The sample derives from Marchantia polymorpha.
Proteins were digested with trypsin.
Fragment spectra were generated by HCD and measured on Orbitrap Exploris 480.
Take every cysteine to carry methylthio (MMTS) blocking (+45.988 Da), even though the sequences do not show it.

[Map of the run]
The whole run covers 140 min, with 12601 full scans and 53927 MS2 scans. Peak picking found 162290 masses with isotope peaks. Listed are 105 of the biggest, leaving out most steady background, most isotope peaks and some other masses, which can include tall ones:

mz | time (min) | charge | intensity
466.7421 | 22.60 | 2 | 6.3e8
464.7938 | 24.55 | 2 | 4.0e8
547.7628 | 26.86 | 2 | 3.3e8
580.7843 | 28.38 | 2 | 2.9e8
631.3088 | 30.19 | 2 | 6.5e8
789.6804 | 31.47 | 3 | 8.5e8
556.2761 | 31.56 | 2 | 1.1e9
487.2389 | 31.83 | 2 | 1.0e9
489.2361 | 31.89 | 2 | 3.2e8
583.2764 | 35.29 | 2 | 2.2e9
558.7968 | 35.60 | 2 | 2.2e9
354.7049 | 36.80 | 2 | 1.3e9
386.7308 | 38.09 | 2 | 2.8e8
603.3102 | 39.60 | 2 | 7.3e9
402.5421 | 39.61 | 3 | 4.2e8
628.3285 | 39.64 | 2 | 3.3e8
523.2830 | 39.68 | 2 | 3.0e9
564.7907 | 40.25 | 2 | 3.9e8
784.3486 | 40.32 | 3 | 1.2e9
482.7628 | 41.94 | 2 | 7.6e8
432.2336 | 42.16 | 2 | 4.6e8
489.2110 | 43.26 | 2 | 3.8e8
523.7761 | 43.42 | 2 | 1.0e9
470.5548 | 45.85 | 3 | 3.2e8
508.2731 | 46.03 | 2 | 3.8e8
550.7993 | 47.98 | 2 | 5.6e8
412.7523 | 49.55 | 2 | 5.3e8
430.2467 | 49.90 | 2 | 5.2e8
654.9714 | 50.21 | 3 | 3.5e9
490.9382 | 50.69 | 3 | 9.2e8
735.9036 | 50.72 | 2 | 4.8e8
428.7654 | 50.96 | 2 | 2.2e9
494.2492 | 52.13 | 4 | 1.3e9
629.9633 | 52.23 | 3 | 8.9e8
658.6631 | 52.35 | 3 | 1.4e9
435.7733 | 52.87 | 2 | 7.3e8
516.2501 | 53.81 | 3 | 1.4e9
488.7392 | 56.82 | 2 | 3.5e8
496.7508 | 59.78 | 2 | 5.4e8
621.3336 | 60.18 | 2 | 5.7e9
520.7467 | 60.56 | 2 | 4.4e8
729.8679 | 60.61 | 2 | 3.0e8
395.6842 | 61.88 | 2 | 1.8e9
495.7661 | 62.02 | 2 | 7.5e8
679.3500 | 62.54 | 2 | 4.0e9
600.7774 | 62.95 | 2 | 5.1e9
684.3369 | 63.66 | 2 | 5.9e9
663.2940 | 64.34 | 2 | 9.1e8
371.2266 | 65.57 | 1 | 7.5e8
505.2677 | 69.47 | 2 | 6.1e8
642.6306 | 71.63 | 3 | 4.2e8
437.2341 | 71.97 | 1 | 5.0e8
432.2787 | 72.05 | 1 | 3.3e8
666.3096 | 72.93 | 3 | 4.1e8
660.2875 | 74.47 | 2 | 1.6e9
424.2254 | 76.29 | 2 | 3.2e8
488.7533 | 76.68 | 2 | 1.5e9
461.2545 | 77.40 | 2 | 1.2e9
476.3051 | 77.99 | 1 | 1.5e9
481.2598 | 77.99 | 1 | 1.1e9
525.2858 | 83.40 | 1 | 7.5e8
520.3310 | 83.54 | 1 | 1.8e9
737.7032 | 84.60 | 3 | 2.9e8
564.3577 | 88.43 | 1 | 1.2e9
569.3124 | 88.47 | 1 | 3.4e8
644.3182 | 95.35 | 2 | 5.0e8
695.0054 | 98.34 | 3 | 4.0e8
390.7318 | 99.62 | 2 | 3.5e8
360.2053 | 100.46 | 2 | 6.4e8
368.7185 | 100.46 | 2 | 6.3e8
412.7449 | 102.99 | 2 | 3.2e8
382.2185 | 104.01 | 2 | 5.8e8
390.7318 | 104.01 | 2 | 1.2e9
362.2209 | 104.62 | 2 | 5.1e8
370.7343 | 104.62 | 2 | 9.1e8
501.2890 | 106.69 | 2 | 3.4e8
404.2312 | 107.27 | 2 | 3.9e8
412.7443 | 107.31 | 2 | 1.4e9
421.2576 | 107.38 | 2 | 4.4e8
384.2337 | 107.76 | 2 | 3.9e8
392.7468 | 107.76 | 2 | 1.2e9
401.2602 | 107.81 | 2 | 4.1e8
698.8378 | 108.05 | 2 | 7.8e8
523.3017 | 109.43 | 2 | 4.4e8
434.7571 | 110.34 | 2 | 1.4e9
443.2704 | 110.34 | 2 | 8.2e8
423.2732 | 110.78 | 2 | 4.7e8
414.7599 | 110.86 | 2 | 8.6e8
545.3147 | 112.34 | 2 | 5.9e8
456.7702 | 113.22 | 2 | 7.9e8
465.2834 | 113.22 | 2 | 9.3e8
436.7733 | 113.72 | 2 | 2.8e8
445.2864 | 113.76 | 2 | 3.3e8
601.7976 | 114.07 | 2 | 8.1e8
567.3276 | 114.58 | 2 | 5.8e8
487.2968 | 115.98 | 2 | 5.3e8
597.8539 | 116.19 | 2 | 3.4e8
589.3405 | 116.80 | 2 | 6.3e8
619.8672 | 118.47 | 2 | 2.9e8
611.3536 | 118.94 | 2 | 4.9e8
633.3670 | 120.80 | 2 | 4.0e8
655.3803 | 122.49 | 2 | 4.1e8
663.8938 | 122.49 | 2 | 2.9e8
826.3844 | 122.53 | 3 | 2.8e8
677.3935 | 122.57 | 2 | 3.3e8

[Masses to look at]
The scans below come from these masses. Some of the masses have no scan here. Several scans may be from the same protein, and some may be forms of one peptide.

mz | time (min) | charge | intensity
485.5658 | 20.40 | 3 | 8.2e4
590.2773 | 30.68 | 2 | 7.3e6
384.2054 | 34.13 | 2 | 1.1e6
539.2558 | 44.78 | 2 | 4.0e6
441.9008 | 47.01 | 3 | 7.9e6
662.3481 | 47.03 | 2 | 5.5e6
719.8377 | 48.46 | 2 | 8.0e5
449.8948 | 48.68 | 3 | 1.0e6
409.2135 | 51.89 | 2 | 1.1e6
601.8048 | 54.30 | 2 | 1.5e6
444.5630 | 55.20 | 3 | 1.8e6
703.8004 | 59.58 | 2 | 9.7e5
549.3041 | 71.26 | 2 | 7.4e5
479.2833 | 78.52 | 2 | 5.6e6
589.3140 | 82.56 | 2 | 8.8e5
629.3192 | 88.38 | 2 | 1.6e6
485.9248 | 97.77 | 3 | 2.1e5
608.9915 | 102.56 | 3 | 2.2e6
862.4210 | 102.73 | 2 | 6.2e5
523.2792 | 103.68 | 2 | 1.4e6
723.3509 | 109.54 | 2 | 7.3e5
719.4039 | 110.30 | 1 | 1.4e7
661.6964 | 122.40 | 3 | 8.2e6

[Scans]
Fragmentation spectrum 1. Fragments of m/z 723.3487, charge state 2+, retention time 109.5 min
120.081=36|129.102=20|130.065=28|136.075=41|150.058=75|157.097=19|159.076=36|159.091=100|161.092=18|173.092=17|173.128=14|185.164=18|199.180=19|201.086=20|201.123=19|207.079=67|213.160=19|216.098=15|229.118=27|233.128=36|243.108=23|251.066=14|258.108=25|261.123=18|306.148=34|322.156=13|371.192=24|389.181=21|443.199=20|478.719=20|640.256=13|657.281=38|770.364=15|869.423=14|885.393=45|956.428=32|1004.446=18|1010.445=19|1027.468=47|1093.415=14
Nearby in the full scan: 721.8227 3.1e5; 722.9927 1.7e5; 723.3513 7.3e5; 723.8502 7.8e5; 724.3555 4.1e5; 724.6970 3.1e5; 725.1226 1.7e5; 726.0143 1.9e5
Identified fragments: {"150.058": "y1 +M", "207.079": "y2 +G", "306.148": "y3 +V", "229.118": "b2 +VE", "657.281": "b6", "770.364": "b7 +I", "885.393": "b8 +D", "956.428": "b9 +A", "1027.468": "b10 +A", "640.256": "b6-NH3", "1010.445": "b10-NH3", "201.123": "a2", "258.108": "DAA internal", "371.192": "AIDA internal"}
What it could be:
1. VENQDAIDAAIVGM (0.99)

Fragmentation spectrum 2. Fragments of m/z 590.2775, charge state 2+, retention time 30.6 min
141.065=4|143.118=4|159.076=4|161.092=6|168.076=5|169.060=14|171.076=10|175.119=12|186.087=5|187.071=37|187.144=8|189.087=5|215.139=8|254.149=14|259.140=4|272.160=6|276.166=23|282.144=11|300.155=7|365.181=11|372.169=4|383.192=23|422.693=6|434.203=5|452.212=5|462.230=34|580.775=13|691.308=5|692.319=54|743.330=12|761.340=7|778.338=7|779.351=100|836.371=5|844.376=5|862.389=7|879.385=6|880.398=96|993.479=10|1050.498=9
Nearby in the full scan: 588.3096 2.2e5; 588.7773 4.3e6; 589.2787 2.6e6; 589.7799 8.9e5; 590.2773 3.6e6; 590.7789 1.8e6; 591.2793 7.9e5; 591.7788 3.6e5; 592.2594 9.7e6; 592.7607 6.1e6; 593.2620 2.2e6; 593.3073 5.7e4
Identified fragments: {"175.119": "y1 +R", "276.166": "y2 +T", "462.230": "y4 +GE", "692.319": "y6 +TE", "779.351": "y7 +S", "880.398": "y8 +T", "993.479": "y9 +L", "1050.498": "y10 +G", "187.071": "b2 +EG", "300.155": "b3 +L", "259.140": "y2-NH3", "761.340": "y7-H2O", "862.389": "y8-H2O", "169.060": "b2-H2O", "282.144": "b3-H2O", "383.192": "b4-H2O", "159.076": "a2", "272.160": "a3", "161.092": "TS-CO internal", "171.076": "TS-H2O internal", "187.144": "LT-CO internal", "189.087": "TS internal", "215.139": "LT internal"}
What it could be:
1. EGLTSTEGETR (0.99)

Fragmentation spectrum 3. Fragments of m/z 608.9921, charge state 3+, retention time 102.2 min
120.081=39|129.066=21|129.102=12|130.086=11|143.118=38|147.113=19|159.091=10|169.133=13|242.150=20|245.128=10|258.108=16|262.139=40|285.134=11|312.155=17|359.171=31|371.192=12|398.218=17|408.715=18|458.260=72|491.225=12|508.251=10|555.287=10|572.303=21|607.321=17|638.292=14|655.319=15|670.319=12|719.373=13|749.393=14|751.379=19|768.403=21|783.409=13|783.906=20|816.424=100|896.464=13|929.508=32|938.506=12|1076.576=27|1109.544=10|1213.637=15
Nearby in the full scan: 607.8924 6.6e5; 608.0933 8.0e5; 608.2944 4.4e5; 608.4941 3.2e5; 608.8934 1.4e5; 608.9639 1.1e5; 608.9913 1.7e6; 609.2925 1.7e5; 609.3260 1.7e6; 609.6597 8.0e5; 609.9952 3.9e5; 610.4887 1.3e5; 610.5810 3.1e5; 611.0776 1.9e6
Identified fragments: {"147.113": "y1 +K", "262.139": "y2 +D", "458.260": "y4 +PV", "572.303": "y5 +N", "719.373": "y6 +F", "816.424": "y7 +P", "408.715": "y7++", "929.508": "y8 +L", "1076.576": "y9 +F", "1213.637": "y10 +H", "607.321": "y10++", "129.066": "b2 +AG", "242.150": "b3 +I", "749.393": "b7", "896.464": "b8 +F", "129.102": "y1-H2O", "130.086": "y1-NH3", "783.409": "y13-H2O++", "783.906": "y13-NH3++", "245.128": "PF internal", "258.108": "QE internal", "285.134": "HF internal", "312.155": "PVD internal", "359.171": "PFN internal", "371.192": "IQE internal", "398.218": "IHF internal", "508.251": "QEIH internal", "555.287": "PFNPV internal", "670.319": "PFNPVD internal", "120.081": "immonium F"}
What it could be:
1. AGIQEIHFLPFNPVDK (0.99)

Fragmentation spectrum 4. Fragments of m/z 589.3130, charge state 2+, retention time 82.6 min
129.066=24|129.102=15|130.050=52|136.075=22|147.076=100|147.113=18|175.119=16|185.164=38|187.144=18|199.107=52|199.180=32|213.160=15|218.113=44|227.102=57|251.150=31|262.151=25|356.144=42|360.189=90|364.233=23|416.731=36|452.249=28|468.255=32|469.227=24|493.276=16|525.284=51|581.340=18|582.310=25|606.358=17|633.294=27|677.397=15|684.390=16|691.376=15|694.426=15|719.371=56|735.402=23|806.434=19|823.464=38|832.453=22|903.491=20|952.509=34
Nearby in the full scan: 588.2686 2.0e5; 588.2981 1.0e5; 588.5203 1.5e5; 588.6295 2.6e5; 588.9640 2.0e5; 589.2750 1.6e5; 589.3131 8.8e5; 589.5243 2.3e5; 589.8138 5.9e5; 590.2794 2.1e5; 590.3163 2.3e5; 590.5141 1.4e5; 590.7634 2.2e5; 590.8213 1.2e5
Identified fragments: {"147.076": "y1 +Q", "218.113": "y2 +A", "468.255": "y4 +HL", "581.340": "y5 +L", "694.426": "y6 +I", "823.464": "y7 +E", "952.509": "y8 +E", "525.284": "y9++ +P", "129.066": "b2 +GA", "130.050": "y1-NH3", "677.397": "y6-NH3", "806.434": "y7-NH3", "356.144": "PEE internal", "364.233": "ILH internal", "469.227": "PEEI internal", "493.276": "EILH internal", "582.310": "PEEIL internal", "719.371": "PEEILH internal"}
What it could be:
1. GAPEEILHLAQ (0.99)

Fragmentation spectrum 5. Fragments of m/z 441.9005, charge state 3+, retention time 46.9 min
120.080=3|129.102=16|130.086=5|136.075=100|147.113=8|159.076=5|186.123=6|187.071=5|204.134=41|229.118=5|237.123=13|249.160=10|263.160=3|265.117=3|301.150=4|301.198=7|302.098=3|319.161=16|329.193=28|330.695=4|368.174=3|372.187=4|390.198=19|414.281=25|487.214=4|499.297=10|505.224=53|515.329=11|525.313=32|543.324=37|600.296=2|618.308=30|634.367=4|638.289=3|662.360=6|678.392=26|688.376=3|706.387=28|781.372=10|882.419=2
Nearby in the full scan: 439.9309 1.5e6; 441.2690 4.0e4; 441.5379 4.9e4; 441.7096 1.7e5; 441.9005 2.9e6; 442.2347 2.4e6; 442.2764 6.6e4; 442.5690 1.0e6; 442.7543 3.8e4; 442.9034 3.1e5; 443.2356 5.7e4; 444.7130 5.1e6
Identified fragments: {"147.113": "y1 +K", "204.134": "y2 +G", "319.161": "y3 +D", "390.198": "y4 +A", "505.224": "y5 +D", "618.308": "y6 +I", "781.372": "y7 +Y", "882.419": "y8 +T", "329.193": "b3 +RTA", "543.324": "b5 +IT", "706.387": "b6 +Y", "129.102": "y1-H2O", "130.086": "y1-NH3", "186.123": "y2-H2O", "301.150": "y3-H2O", "372.187": "y4-H2O", "487.214": "y5-H2O", "600.296": "y6-H2O", "525.313": "b5-H2O", "263.160": "b5-H2O++", "688.376": "b6-H2O", "301.198": "a3", "515.329": "a5", "678.392": "a6", "159.076": "DA-CO internal", "187.071": "DA internal", "229.118": "ID internal", "237.123": "TY-CO internal", "265.117": "TY internal", "302.098": "DAD internal", "136.075": "immonium Y"}
What it could be:
1. RTAITYIDADGK (0.99)

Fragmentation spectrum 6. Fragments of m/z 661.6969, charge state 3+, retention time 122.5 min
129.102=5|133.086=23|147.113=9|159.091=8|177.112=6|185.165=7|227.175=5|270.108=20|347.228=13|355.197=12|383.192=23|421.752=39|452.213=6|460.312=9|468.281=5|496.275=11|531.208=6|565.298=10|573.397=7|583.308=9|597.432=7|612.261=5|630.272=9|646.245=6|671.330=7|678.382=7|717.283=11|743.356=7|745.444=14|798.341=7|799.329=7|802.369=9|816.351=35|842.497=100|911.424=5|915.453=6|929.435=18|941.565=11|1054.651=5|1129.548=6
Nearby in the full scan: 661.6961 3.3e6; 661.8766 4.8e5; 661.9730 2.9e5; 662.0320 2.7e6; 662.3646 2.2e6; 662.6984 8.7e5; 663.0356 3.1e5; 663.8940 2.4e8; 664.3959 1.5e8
Identified fragments: {"147.113": "y1 +K", "347.228": "y3 +SI", "460.312": "y4 +I", "573.397": "y5 +I", "745.444": "y7 +GD", "842.497": "y8 +P", "421.752": "y8++", "941.565": "y9 +V", "1054.651": "y10 +L", "646.245": "b5", "717.283": "b6 +A", "816.351": "b7 +V", "929.435": "b8 +I", "129.102": "y1-H2O", "798.341": "b7-H2O", "799.329": "b7-NH3", "911.424": "b8-H2O", "227.175": "IL internal", "270.108": "PGD internal", "383.192": "PGDI internal", "496.275": "PGDII internal", "583.308": "PGDIIS internal", "159.091": "immonium W"}
What it could be:
1. WSEQDAVILVPGDIISIK (0.99)

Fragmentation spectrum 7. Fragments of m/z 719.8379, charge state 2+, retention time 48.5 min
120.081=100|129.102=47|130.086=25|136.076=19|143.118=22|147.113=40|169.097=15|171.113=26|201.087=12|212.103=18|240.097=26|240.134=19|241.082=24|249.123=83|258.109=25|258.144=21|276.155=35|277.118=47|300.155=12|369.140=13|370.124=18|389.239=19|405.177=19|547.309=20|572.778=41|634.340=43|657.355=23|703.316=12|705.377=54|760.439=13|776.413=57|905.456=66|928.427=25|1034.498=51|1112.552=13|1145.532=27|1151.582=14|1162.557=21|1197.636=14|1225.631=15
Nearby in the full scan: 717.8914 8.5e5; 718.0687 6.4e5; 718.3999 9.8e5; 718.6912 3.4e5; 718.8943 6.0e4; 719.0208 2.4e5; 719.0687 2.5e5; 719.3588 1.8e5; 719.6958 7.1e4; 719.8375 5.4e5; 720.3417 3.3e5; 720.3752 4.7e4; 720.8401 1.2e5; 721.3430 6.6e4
Identified fragments: {"147.113": "y1 +K", "276.155": "y2 +E", "389.239": "y3 +I", "547.309": "y5 +SA", "634.340": "y6 +S", "705.377": "y7 +A", "776.413": "y8 +A", "905.456": "y9 +E", "1034.498": "y10 +E", "1162.557": "y11 +Q", "277.118": "b2 +FE", "405.177": "b3 +Q", "129.102": "y1-H2O", "130.086": "y1-NH3", "258.144": "y2-H2O", "572.778": "y11-H2O++", "249.123": "a2", "201.087": "EA internal", "240.097": "EQ-H2O internal", "258.109": "EQ internal", "120.081": "immonium F"}
What it could be:
1. FEQEEAASSAIEK (0.99)

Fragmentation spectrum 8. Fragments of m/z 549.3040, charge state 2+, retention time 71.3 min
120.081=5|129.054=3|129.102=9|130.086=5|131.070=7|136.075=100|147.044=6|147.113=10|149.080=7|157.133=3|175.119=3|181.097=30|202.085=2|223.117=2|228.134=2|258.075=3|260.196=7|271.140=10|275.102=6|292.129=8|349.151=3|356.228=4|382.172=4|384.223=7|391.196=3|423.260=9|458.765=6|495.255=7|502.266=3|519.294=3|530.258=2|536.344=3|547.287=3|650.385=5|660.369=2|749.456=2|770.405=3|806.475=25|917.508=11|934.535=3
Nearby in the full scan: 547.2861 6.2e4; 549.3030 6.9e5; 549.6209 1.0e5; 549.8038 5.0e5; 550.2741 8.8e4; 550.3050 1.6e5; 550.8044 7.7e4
Identified fragments: {"147.113": "y1 +K", "260.196": "y2 +L", "423.260": "y3 +Y", "536.344": "y4 +L", "650.385": "y5 +N", "749.456": "y6 +V", "806.475": "y7 +G", "934.535": "y8 +Q", "292.129": "b2 +YQ", "349.151": "b3 +G", "129.102": "y1-H2O", "130.086": "y1-NH3", "917.508": "y8-NH3", "275.102": "b2-NH3", "228.134": "NL internal", "271.140": "GVN internal", "384.223": "GVNL internal", "391.196": "NLY internal", "136.075": "immonium Y"}
What it could be:
1. YQGVNLYLK (0.99)

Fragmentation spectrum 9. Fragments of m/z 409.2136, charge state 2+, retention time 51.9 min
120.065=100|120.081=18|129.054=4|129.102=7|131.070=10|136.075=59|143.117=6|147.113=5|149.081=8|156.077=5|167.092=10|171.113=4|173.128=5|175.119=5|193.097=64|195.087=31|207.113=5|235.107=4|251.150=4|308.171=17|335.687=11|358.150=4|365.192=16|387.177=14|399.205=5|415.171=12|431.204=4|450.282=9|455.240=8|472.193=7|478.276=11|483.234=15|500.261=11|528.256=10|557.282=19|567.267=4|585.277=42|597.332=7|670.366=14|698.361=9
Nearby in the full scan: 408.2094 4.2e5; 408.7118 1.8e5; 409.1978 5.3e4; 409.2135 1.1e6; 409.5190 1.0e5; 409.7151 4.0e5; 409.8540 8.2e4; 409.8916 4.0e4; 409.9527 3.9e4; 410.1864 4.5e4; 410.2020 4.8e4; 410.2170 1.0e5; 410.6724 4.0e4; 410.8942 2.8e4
Identified fragments: {"120.065": "y1 +T", "597.332": "y6", "415.171": "b4", "528.256": "b5 +I", "585.277": "b6 +G", "698.361": "b7 +I", "567.267": "b6-H2O", "193.097": "a2", "387.177": "a4", "500.261": "a5", "557.282": "a6", "670.366": "a7", "143.117": "IG-CO internal", "167.092": "GH-CO internal", "171.113": "IG internal", "195.087": "GH internal", "251.150": "HI internal", "308.171": "GHI internal", "358.150": "YGH internal", "365.192": "GHIG internal", "136.075": "immonium Y"}
What it could be:
1. GYGHIGIT (0.98)

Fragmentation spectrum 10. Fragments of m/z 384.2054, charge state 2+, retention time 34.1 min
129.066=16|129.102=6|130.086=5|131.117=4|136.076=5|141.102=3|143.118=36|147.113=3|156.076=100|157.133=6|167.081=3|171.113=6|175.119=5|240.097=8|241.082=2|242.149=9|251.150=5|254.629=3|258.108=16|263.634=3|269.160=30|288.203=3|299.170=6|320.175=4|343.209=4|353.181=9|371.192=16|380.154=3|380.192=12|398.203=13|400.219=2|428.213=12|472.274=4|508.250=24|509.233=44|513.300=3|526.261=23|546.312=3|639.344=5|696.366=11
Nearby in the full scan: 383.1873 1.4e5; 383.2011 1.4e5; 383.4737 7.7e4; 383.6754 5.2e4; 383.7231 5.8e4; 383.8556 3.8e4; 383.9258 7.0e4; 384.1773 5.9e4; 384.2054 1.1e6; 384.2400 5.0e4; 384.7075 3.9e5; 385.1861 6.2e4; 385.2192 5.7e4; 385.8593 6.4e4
Relative to scan 3, the neutral mass is about 1057.56 Da lighter. Recurring here: scan 3's b2 and b3. Moved by the same mass: scan 3's y10 to 156.076 (y1 here).
Identified fragments: {"156.076": "y1 +H", "269.160": "y2 +I", "398.203": "y3 +E", "526.261": "y4 +Q", "263.634": "y4++", "639.344": "y5 +I", "320.175": "y5++", "696.366": "y6 +G", "129.066": "b2 +AG", "242.149": "b3 +I", "251.150": "y2-H2O", "380.192": "y3-H2O", "508.250": "y4-H2O", "509.233": "y4-NH3", "254.629": "y4-H2O++", "353.181": "b4-NH3", "143.118": "GI-CO internal", "171.113": "GI internal", "240.097": "QE-H2O internal", "258.108": "QE internal", "299.170": "GIQ internal", "371.192": "IQE internal", "428.213": "GIQE internal"}
What it could be:
1. AGIQEIH (0.99)

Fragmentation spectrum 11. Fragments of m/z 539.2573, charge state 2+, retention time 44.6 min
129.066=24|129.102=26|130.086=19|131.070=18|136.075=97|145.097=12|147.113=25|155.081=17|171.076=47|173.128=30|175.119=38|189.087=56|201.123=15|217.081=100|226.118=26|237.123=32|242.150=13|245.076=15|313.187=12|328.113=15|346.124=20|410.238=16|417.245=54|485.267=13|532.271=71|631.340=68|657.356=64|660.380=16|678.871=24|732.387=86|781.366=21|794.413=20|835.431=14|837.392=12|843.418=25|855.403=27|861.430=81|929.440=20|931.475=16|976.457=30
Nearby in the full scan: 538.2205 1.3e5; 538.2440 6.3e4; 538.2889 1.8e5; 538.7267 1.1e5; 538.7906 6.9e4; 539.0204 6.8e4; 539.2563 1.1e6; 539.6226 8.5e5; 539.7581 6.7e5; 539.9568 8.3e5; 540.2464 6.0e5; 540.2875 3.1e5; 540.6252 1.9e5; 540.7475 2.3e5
Identified fragments: {"175.119": "y1 +R", "417.245": "y3 +LE", "532.271": "y4 +D", "631.340": "y5 +V", "732.387": "y6 +T", "861.430": "y7 +E", "976.457": "y8 +D", "217.081": "b2 +TD", "346.124": "b3 +E", "843.418": "y7-H2O", "328.113": "b3-H2O", "189.087": "a2", "173.128": "TV-CO internal", "201.123": "TV internal", "245.076": "DE internal"}
What it could be:
1. TDETVDLER (0.99)

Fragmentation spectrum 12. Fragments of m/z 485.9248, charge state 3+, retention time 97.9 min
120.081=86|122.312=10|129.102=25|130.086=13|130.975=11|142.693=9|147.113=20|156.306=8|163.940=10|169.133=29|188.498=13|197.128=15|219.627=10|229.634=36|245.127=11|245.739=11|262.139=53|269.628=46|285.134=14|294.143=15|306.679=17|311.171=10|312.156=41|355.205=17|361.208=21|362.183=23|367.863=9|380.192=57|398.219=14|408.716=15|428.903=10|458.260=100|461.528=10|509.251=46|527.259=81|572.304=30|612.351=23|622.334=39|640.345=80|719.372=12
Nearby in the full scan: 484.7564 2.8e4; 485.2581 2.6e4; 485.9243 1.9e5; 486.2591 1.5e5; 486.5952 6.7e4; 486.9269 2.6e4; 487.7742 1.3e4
Relative to scan 3, this peptide measures about 369.20 Da lighter. Recurring here: scan 3's y1, y2, y4, y5, y6 and y7++. Shifted by that mass: scan 3's b7 to 380.192 (b3 here), b8 to 527.259 (b4 here).
Identified fragments: {"147.113": "y1 +K", "262.139": "y2 +D", "361.208": "y3 +V", "458.260": "y4 +P", "229.634": "y4++", "572.304": "y5 +N", "719.372": "y6 +F", "408.716": "y7++ +P", "380.192": "b3 +EIH", "527.259": "b4 +F", "640.345": "b5 +L", "129.102": "y1-H2O", "130.086": "y1-NH3", "362.183": "b3-H2O", "509.251": "b4-H2O", "622.334": "b5-H2O", "612.351": "a5", "169.133": "PV-CO internal", "197.128": "PV internal", "245.127": "PF internal", "285.134": "HF internal", "311.171": "NPV internal", "312.156": "PVD internal", "398.219": "IHF internal", "120.081": "immonium F"}
What it could be:
1. EIHFLPFNPVDK (0.70)
2. ELHFLPFNPVDK (0.30)

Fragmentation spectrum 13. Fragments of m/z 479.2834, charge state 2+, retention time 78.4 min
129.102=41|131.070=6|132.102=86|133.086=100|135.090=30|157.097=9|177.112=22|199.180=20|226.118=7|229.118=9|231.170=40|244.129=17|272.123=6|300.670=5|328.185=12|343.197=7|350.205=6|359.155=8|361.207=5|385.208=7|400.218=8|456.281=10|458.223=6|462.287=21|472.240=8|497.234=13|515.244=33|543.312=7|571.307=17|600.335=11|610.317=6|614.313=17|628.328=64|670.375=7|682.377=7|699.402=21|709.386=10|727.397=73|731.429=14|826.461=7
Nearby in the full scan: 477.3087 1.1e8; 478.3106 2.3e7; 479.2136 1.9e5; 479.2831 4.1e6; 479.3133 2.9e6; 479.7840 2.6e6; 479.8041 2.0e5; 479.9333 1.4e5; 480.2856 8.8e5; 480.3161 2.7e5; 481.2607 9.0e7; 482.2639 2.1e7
Identified fragments: {"132.102": "y1 +L", "231.170": "y2 +V", "157.097": "b2 +GV", "272.123": "b3 +D", "400.218": "b4 +K", "515.244": "b5 +D", "628.328": "b6 +L", "727.397": "b7 +V", "826.461": "b8 +V", "497.234": "b5-H2O", "610.317": "b6-H2O", "709.386": "b7-H2O", "129.102": "a2", "244.129": "a3", "600.335": "a6", "699.402": "a7", "229.118": "DL internal", "328.185": "DLV internal", "343.197": "VDK internal", "359.155": "DKD internal", "456.281": "KDLV internal", "458.223": "VDKD internal", "472.240": "DKDL internal"}
What it could be:
1. GVDKDLVVL (0.99)

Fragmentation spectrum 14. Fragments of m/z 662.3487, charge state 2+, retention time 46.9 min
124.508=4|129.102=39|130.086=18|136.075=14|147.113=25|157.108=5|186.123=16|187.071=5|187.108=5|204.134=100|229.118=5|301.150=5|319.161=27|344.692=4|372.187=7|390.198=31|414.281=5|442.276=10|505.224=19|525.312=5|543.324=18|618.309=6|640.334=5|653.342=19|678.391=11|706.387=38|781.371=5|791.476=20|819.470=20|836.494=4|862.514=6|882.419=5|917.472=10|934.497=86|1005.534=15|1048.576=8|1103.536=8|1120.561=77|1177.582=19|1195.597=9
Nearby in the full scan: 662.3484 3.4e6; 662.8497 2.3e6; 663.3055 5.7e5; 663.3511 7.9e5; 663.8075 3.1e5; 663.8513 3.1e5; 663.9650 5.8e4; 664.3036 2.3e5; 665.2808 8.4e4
Same neutral mass as scan 5, in a different charge state and at about the same time. The peaks in common include that scan's y1, y2, y3, y4, y5, y6, y7 and y8.
Identified fragments: {"147.113": "y1 +K", "204.134": "y2 +G", "319.161": "y3 +D", "390.198": "y4 +A", "505.224": "y5 +D", "618.309": "y6 +I", "781.371": "y7 +Y", "882.419": "y8 +T", "442.276": "b4", "543.324": "b5 +T", "706.387": "b6 +Y", "819.470": "b7 +I", "934.497": "b8 +D", "1005.534": "b9 +A", "1120.561": "b10 +D", "1177.582": "b11 +G", "129.102": "y1-H2O", "130.086": "y1-NH3", "186.123": "y2-H2O", "187.108": "y2-NH3", "301.150": "y3-H2O", "372.187": "y4-H2O", "525.312": "b5-H2O", "344.692": "b6-H2O++", "917.472": "b8-NH3", "1103.536": "b10-NH3", "414.281": "a4", "678.391": "a6", "791.476": "a7", "653.342": "p-H2O++", "187.071": "DA internal", "229.118": "ID internal", "136.075": "immonium Y"}
What it could be:
1. RTAITYIDADGK (0.99)

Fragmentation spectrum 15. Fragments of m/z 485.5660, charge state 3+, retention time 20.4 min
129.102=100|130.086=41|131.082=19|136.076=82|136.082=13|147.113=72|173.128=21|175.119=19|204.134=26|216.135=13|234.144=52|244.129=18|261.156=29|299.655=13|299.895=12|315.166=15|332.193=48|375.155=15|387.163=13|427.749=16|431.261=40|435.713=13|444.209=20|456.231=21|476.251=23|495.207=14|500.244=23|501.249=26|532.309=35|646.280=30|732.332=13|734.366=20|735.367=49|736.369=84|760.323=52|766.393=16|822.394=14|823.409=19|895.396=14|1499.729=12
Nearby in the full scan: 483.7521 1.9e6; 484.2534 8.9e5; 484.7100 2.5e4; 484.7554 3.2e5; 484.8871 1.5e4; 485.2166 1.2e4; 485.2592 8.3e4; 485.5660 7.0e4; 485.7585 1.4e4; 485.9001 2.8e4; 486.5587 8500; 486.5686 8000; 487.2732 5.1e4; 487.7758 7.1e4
Identified fragments: {"147.113": "y1 +K", "261.156": "y2 +N", "131.082": "y2++", "332.193": "y3 +A", "431.261": "y4 +V", "216.135": "y4++", "532.309": "y5 +T", "646.280": "b6", "760.323": "b7 +N", "129.102": "y1-H2O", "130.086": "y1-NH3", "244.129": "y2-NH3", "315.166": "y3-NH3", "732.332": "a7", "136.076": "immonium Y"}
What it could be:
1. ERESSGNYTVANK (0.99)

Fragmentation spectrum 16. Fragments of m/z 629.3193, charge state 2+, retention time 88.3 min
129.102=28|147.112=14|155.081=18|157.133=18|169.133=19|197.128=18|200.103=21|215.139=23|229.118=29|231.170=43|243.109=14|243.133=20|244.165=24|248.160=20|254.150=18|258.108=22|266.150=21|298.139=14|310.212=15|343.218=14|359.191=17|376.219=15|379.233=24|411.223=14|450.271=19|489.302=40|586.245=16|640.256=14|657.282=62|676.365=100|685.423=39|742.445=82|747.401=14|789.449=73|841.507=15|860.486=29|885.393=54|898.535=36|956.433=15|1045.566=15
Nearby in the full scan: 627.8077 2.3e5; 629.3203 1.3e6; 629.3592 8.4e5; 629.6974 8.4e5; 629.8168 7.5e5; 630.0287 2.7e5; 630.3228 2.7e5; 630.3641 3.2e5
Relative to scan 1, this peptide measures about 188.06 Da lighter. Recurring here: that scan's b2, b6, b8 and b9.
Identified fragments: {"231.170": "y2 +IV", "229.118": "b2 +VE", "586.245": "b5 +NQD", "657.282": "b6 +A", "885.393": "b8 +ID", "956.433": "b9 +A", "640.256": "b6-NH3", "258.108": "DAA internal"}
What it could be:
1. VENQDAIDAAIV (0.99)

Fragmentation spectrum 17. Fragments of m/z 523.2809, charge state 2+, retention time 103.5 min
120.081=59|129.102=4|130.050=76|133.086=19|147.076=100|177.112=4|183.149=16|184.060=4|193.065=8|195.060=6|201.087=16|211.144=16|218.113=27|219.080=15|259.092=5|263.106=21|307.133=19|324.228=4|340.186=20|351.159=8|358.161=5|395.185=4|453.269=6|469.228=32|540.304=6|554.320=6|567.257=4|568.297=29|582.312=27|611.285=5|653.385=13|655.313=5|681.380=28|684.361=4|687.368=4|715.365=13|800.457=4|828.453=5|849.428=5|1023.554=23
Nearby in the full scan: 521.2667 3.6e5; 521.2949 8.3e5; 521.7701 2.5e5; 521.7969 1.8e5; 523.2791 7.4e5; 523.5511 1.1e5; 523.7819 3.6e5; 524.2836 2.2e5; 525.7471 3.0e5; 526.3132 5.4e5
Identified fragments: {"147.076": "y1 +Q", "218.113": "y2 +A", "211.144": "b2 +IP", "324.228": "b3 +I", "453.269": "b4 +E", "582.312": "b5 +E", "681.380": "b6 +V", "828.453": "b7 +F", "130.050": "y1-NH3", "201.087": "y2-NH3", "183.149": "a2", "554.320": "a5", "653.385": "a6", "800.457": "a7", "259.092": "EE internal", "340.186": "PIE internal", "358.161": "EEV internal", "469.228": "PIEE internal", "568.297": "PIEEV internal", "715.365": "PIEEVF internal", "120.081": "immonium F"}
What it could be:
1. IPIEEVFAQ (0.99)

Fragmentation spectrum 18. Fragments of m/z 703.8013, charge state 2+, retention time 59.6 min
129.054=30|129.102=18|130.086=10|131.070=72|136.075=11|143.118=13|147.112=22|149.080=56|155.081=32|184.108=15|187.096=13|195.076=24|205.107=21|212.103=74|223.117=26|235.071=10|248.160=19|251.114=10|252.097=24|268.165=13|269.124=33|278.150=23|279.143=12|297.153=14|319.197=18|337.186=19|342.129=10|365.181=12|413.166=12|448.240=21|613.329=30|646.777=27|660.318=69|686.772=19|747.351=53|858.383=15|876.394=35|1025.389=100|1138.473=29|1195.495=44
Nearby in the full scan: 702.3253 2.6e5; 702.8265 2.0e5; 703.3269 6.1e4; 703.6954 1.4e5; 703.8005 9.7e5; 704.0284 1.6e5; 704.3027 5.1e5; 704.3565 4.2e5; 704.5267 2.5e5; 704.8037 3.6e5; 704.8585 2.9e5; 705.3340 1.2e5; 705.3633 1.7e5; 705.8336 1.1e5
Identified fragments: {"147.112": "y1 +K", "248.160": "y2 +T", "319.197": "y3 +A", "448.240": "y4 +E", "660.318": "y6 +PD", "747.351": "y7 +S", "876.394": "y8 +E", "1025.389": "y9 +C", "1138.473": "y10 +L", "1195.495": "y11 +G", "646.777": "y12++ +P", "212.103": "b2 +NP", "269.124": "b3 +G", "129.102": "y1-H2O", "130.086": "y1-NH3", "858.383": "y8-H2O", "195.076": "b2-NH3", "251.114": "b3-H2O", "252.097": "b3-NH3", "365.181": "b4-NH3", "184.108": "a2", "155.081": "PG internal", "268.165": "PGL internal", "342.129": "PDE internal", "413.166": "PDEA internal"}
What it could be:
1. NPGLCESPDEATK (0.99)

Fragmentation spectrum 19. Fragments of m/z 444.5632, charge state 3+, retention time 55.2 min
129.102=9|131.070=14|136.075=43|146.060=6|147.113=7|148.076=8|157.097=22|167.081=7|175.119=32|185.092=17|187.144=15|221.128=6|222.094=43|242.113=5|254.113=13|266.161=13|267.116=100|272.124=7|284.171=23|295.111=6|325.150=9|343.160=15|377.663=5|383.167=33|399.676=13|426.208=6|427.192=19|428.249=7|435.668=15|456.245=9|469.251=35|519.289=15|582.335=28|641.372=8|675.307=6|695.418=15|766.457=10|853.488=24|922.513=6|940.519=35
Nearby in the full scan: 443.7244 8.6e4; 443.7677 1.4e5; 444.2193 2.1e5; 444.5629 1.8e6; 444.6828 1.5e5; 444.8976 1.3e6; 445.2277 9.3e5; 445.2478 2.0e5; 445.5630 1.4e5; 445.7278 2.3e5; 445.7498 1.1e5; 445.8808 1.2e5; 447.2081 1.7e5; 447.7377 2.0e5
Identified fragments: {"147.113": "y1 +K", "284.171": "y2 +H", "469.251": "y4 +GQ", "582.335": "y5 +L", "695.418": "y6 +L", "766.457": "y7 +A", "853.488": "y8 +S", "940.519": "y9 +S", "519.289": "y10++ +P", "295.111": "b2 +MY", "129.102": "y1-H2O", "266.161": "y2-H2O", "922.513": "y9-H2O", "267.116": "a2", "157.097": "PS-CO internal", "167.081": "PS-H2O internal", "185.092": "PS internal", "254.113": "PSS-H2O internal", "272.124": "PSS internal", "343.160": "PSSA internal", "456.245": "PSSAL internal", "136.075": "immonium Y"}
What it could be:
1. MYPSSALLGQHK (0.99)

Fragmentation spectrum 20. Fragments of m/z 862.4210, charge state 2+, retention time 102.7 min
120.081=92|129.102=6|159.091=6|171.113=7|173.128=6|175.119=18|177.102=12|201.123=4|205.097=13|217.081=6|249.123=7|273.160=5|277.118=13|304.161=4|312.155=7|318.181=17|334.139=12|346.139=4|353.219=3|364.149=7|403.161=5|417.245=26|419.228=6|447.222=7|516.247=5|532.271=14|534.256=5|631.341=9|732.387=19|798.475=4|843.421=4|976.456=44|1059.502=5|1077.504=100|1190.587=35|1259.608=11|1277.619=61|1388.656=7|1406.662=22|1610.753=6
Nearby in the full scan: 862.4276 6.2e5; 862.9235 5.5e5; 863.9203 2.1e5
Compared with scan 11, the neutral mass is about 646.33 Da heavier. Recurring here: scan 11's y1, y3, y4, y5, y6 and y8.
Identified fragments: {"175.119": "y1 +R", "304.161": "y2 +E", "417.245": "y3 +L", "532.271": "y4 +D", "631.341": "y5 +V", "732.387": "y6 +T", "976.456": "y8 +DE", "1077.504": "y9 +T", "1190.587": "y10 +L", "1277.619": "y11 +S", "1406.662": "y12 +E", "1610.753": "y14 +GF", "171.113": "b2 +LG", "318.181": "b3 +F", "447.222": "b4 +E", "534.256": "b5 +S", "843.421": "y7-H2O", "1059.502": "y9-H2O", "1259.608": "y11-H2O", "1388.656": "y12-H2O", "516.247": "b5-H2O", "419.228": "a4", "173.128": "SL-CO internal", "177.102": "GF-CO internal", "201.123": "SL internal", "205.097": "GF internal", "217.081": "ES internal", "249.123": "FE-CO internal", "277.118": "FE internal", "334.139": "GFE internal", "346.139": "FES-H2O internal", "364.149": "FES internal", "120.081": "immonium F"}
What it could be:
1. LGFESLTDETVDLER (0.99)

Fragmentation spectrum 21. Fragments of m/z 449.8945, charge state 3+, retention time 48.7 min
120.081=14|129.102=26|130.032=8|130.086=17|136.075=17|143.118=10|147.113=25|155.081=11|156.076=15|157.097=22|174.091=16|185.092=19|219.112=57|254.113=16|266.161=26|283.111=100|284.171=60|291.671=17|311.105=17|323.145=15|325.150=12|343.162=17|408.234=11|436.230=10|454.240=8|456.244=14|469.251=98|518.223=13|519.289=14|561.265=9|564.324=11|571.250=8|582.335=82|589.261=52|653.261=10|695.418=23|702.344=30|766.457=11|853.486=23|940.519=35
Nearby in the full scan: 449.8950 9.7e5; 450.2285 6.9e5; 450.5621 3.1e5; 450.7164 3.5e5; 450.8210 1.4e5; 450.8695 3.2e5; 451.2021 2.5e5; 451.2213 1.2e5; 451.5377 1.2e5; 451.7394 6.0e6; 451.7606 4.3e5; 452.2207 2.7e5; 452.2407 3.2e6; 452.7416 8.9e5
Relative to scan 19, the neutral mass is about 15.99 Da heavier. Recurring here: that scan's y2, y4, y5, y6, y7, y8, y9 and y10++. Moved by the same mass: scan 19's b2 to 311.105.
Identified fragments: {"147.113": "y1 +K", "284.171": "y2 +H", "469.251": "y4 +GQ", "582.335": "y5 +L", "291.671": "y5++", "695.418": "y6 +L", "766.457": "y7 +A", "853.486": "y8 +S", "940.519": "y9 +S", "519.289": "y10++ +P", "311.105": "b2 +M[+15.9949]Y", "653.261": "b6", "129.102": "y1-H2O", "130.086": "y1-NH3", "266.161": "y2-H2O", "518.223": "b5-CH4SO", "589.261": "b6-CH4SO", "702.344": "b7-CH4SO", "283.111": "a2", "157.097": "PS-CO internal", "185.092": "PS internal", "323.145": "GQH internal", "343.162": "PSSA internal", "436.230": "LGQH internal", "456.244": "PSSAL internal", "136.075": "immonium Y"}
What it could be:
1. M[+15.9949]YPSSALLGQHK (0.99)

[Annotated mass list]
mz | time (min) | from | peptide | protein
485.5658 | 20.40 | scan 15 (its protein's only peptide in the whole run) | ERESSGNYTVANK | Uncharacterized protein (A0A176WQI1) (rests on one peptide)
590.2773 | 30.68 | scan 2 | EGLTSTEGETR | Plasma membrane ATPase (A0A176VXJ0)
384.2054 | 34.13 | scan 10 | AGIQEIH | Plasma membrane ATPase (A0A176VXJ0)
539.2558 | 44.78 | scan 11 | TDETVDLER | Plasma membrane ATPase (A0A176VXJ0)
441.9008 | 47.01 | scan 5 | RTAITYIDADGK | Plasma membrane ATPase (A0A176VXJ0)
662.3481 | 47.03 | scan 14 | RTAITYIDADGK | Plasma membrane ATPase (A0A176VXJ0)
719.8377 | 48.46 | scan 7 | FEQEEAASSAIEK | Polyadenylate-binding protein (A0A176VFN0)
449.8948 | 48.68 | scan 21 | M[+15.9949]YPSSALLGQHK | Plasma membrane ATPase (A0A176VXJ0)
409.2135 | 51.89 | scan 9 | GYGHIGIT | Lactoylglutathione lyase (A0AAF6AQL1)
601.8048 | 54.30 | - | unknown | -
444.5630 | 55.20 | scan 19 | MYPSSALLGQHK | Plasma membrane ATPase (A0A176VXJ0)
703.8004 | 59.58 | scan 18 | NPGLCESPDEATK | Lactoylglutathione lyase (A0AAF6AQL1)
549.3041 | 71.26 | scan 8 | YQGVNLYLK | Polyadenylate-binding protein (A0A176VFN0)
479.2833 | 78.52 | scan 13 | GVDKDLVVL | Plasma membrane ATPase (A0A176VXJ0)
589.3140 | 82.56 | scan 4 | GAPEEILHLAQ | Plasma membrane ATPase (A0A176VXJ0)
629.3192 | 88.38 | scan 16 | VENQDAIDAAIV | Plasma membrane ATPase (A0A176VXJ0)
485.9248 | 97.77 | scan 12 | EIHFLPFNPVDK (I or L uncertain) | Plasma membrane ATPase (A0A176VXJ0)
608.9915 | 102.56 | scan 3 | AGIQEIHFLPFNPVDK | Plasma membrane ATPase (A0A176VXJ0)
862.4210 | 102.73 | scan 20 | LGFESLTDETVDLER | Plasma membrane ATPase (A0A176VXJ0)
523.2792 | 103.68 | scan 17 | IPIEEVFAQ | Plasma membrane ATPase (A0A176VXJ0)
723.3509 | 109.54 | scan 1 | VENQDAIDAAIVGM | Plasma membrane ATPase (A0A176VXJ0)
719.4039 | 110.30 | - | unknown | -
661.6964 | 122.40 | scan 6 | WSEQDAVILVPGDIISIK | Plasma membrane ATPase (A0A176VXJ0)

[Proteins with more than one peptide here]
- Scans 1, 2, 3, 4, 5, 6, 10, 11, 12, 13, 14, 16, 17, 19, 20 and 21: 14 peptides of Plasma membrane ATPase (AXG93_3856s1110, A0A176VXJ0). These scans cover residues 9-32, 38-48, 147-164, 359-367, 375-388, 397-424, 431-441 and 538-549 of its 957 residues.
- Scans 7 and 8: 2 peptides of Polyadenylate-binding protein (AXG93_2958s1340, A0A176VFN0). These scans cover residues 383-395 and 527-535 of its 900 residues.
- Scans 9 and 18: 2 peptides of Lactoylglutathione lyase (Mp_1g15780, A0AAF6AQL1). These scans cover residues 77-89 and 186-193 of its 247 residues.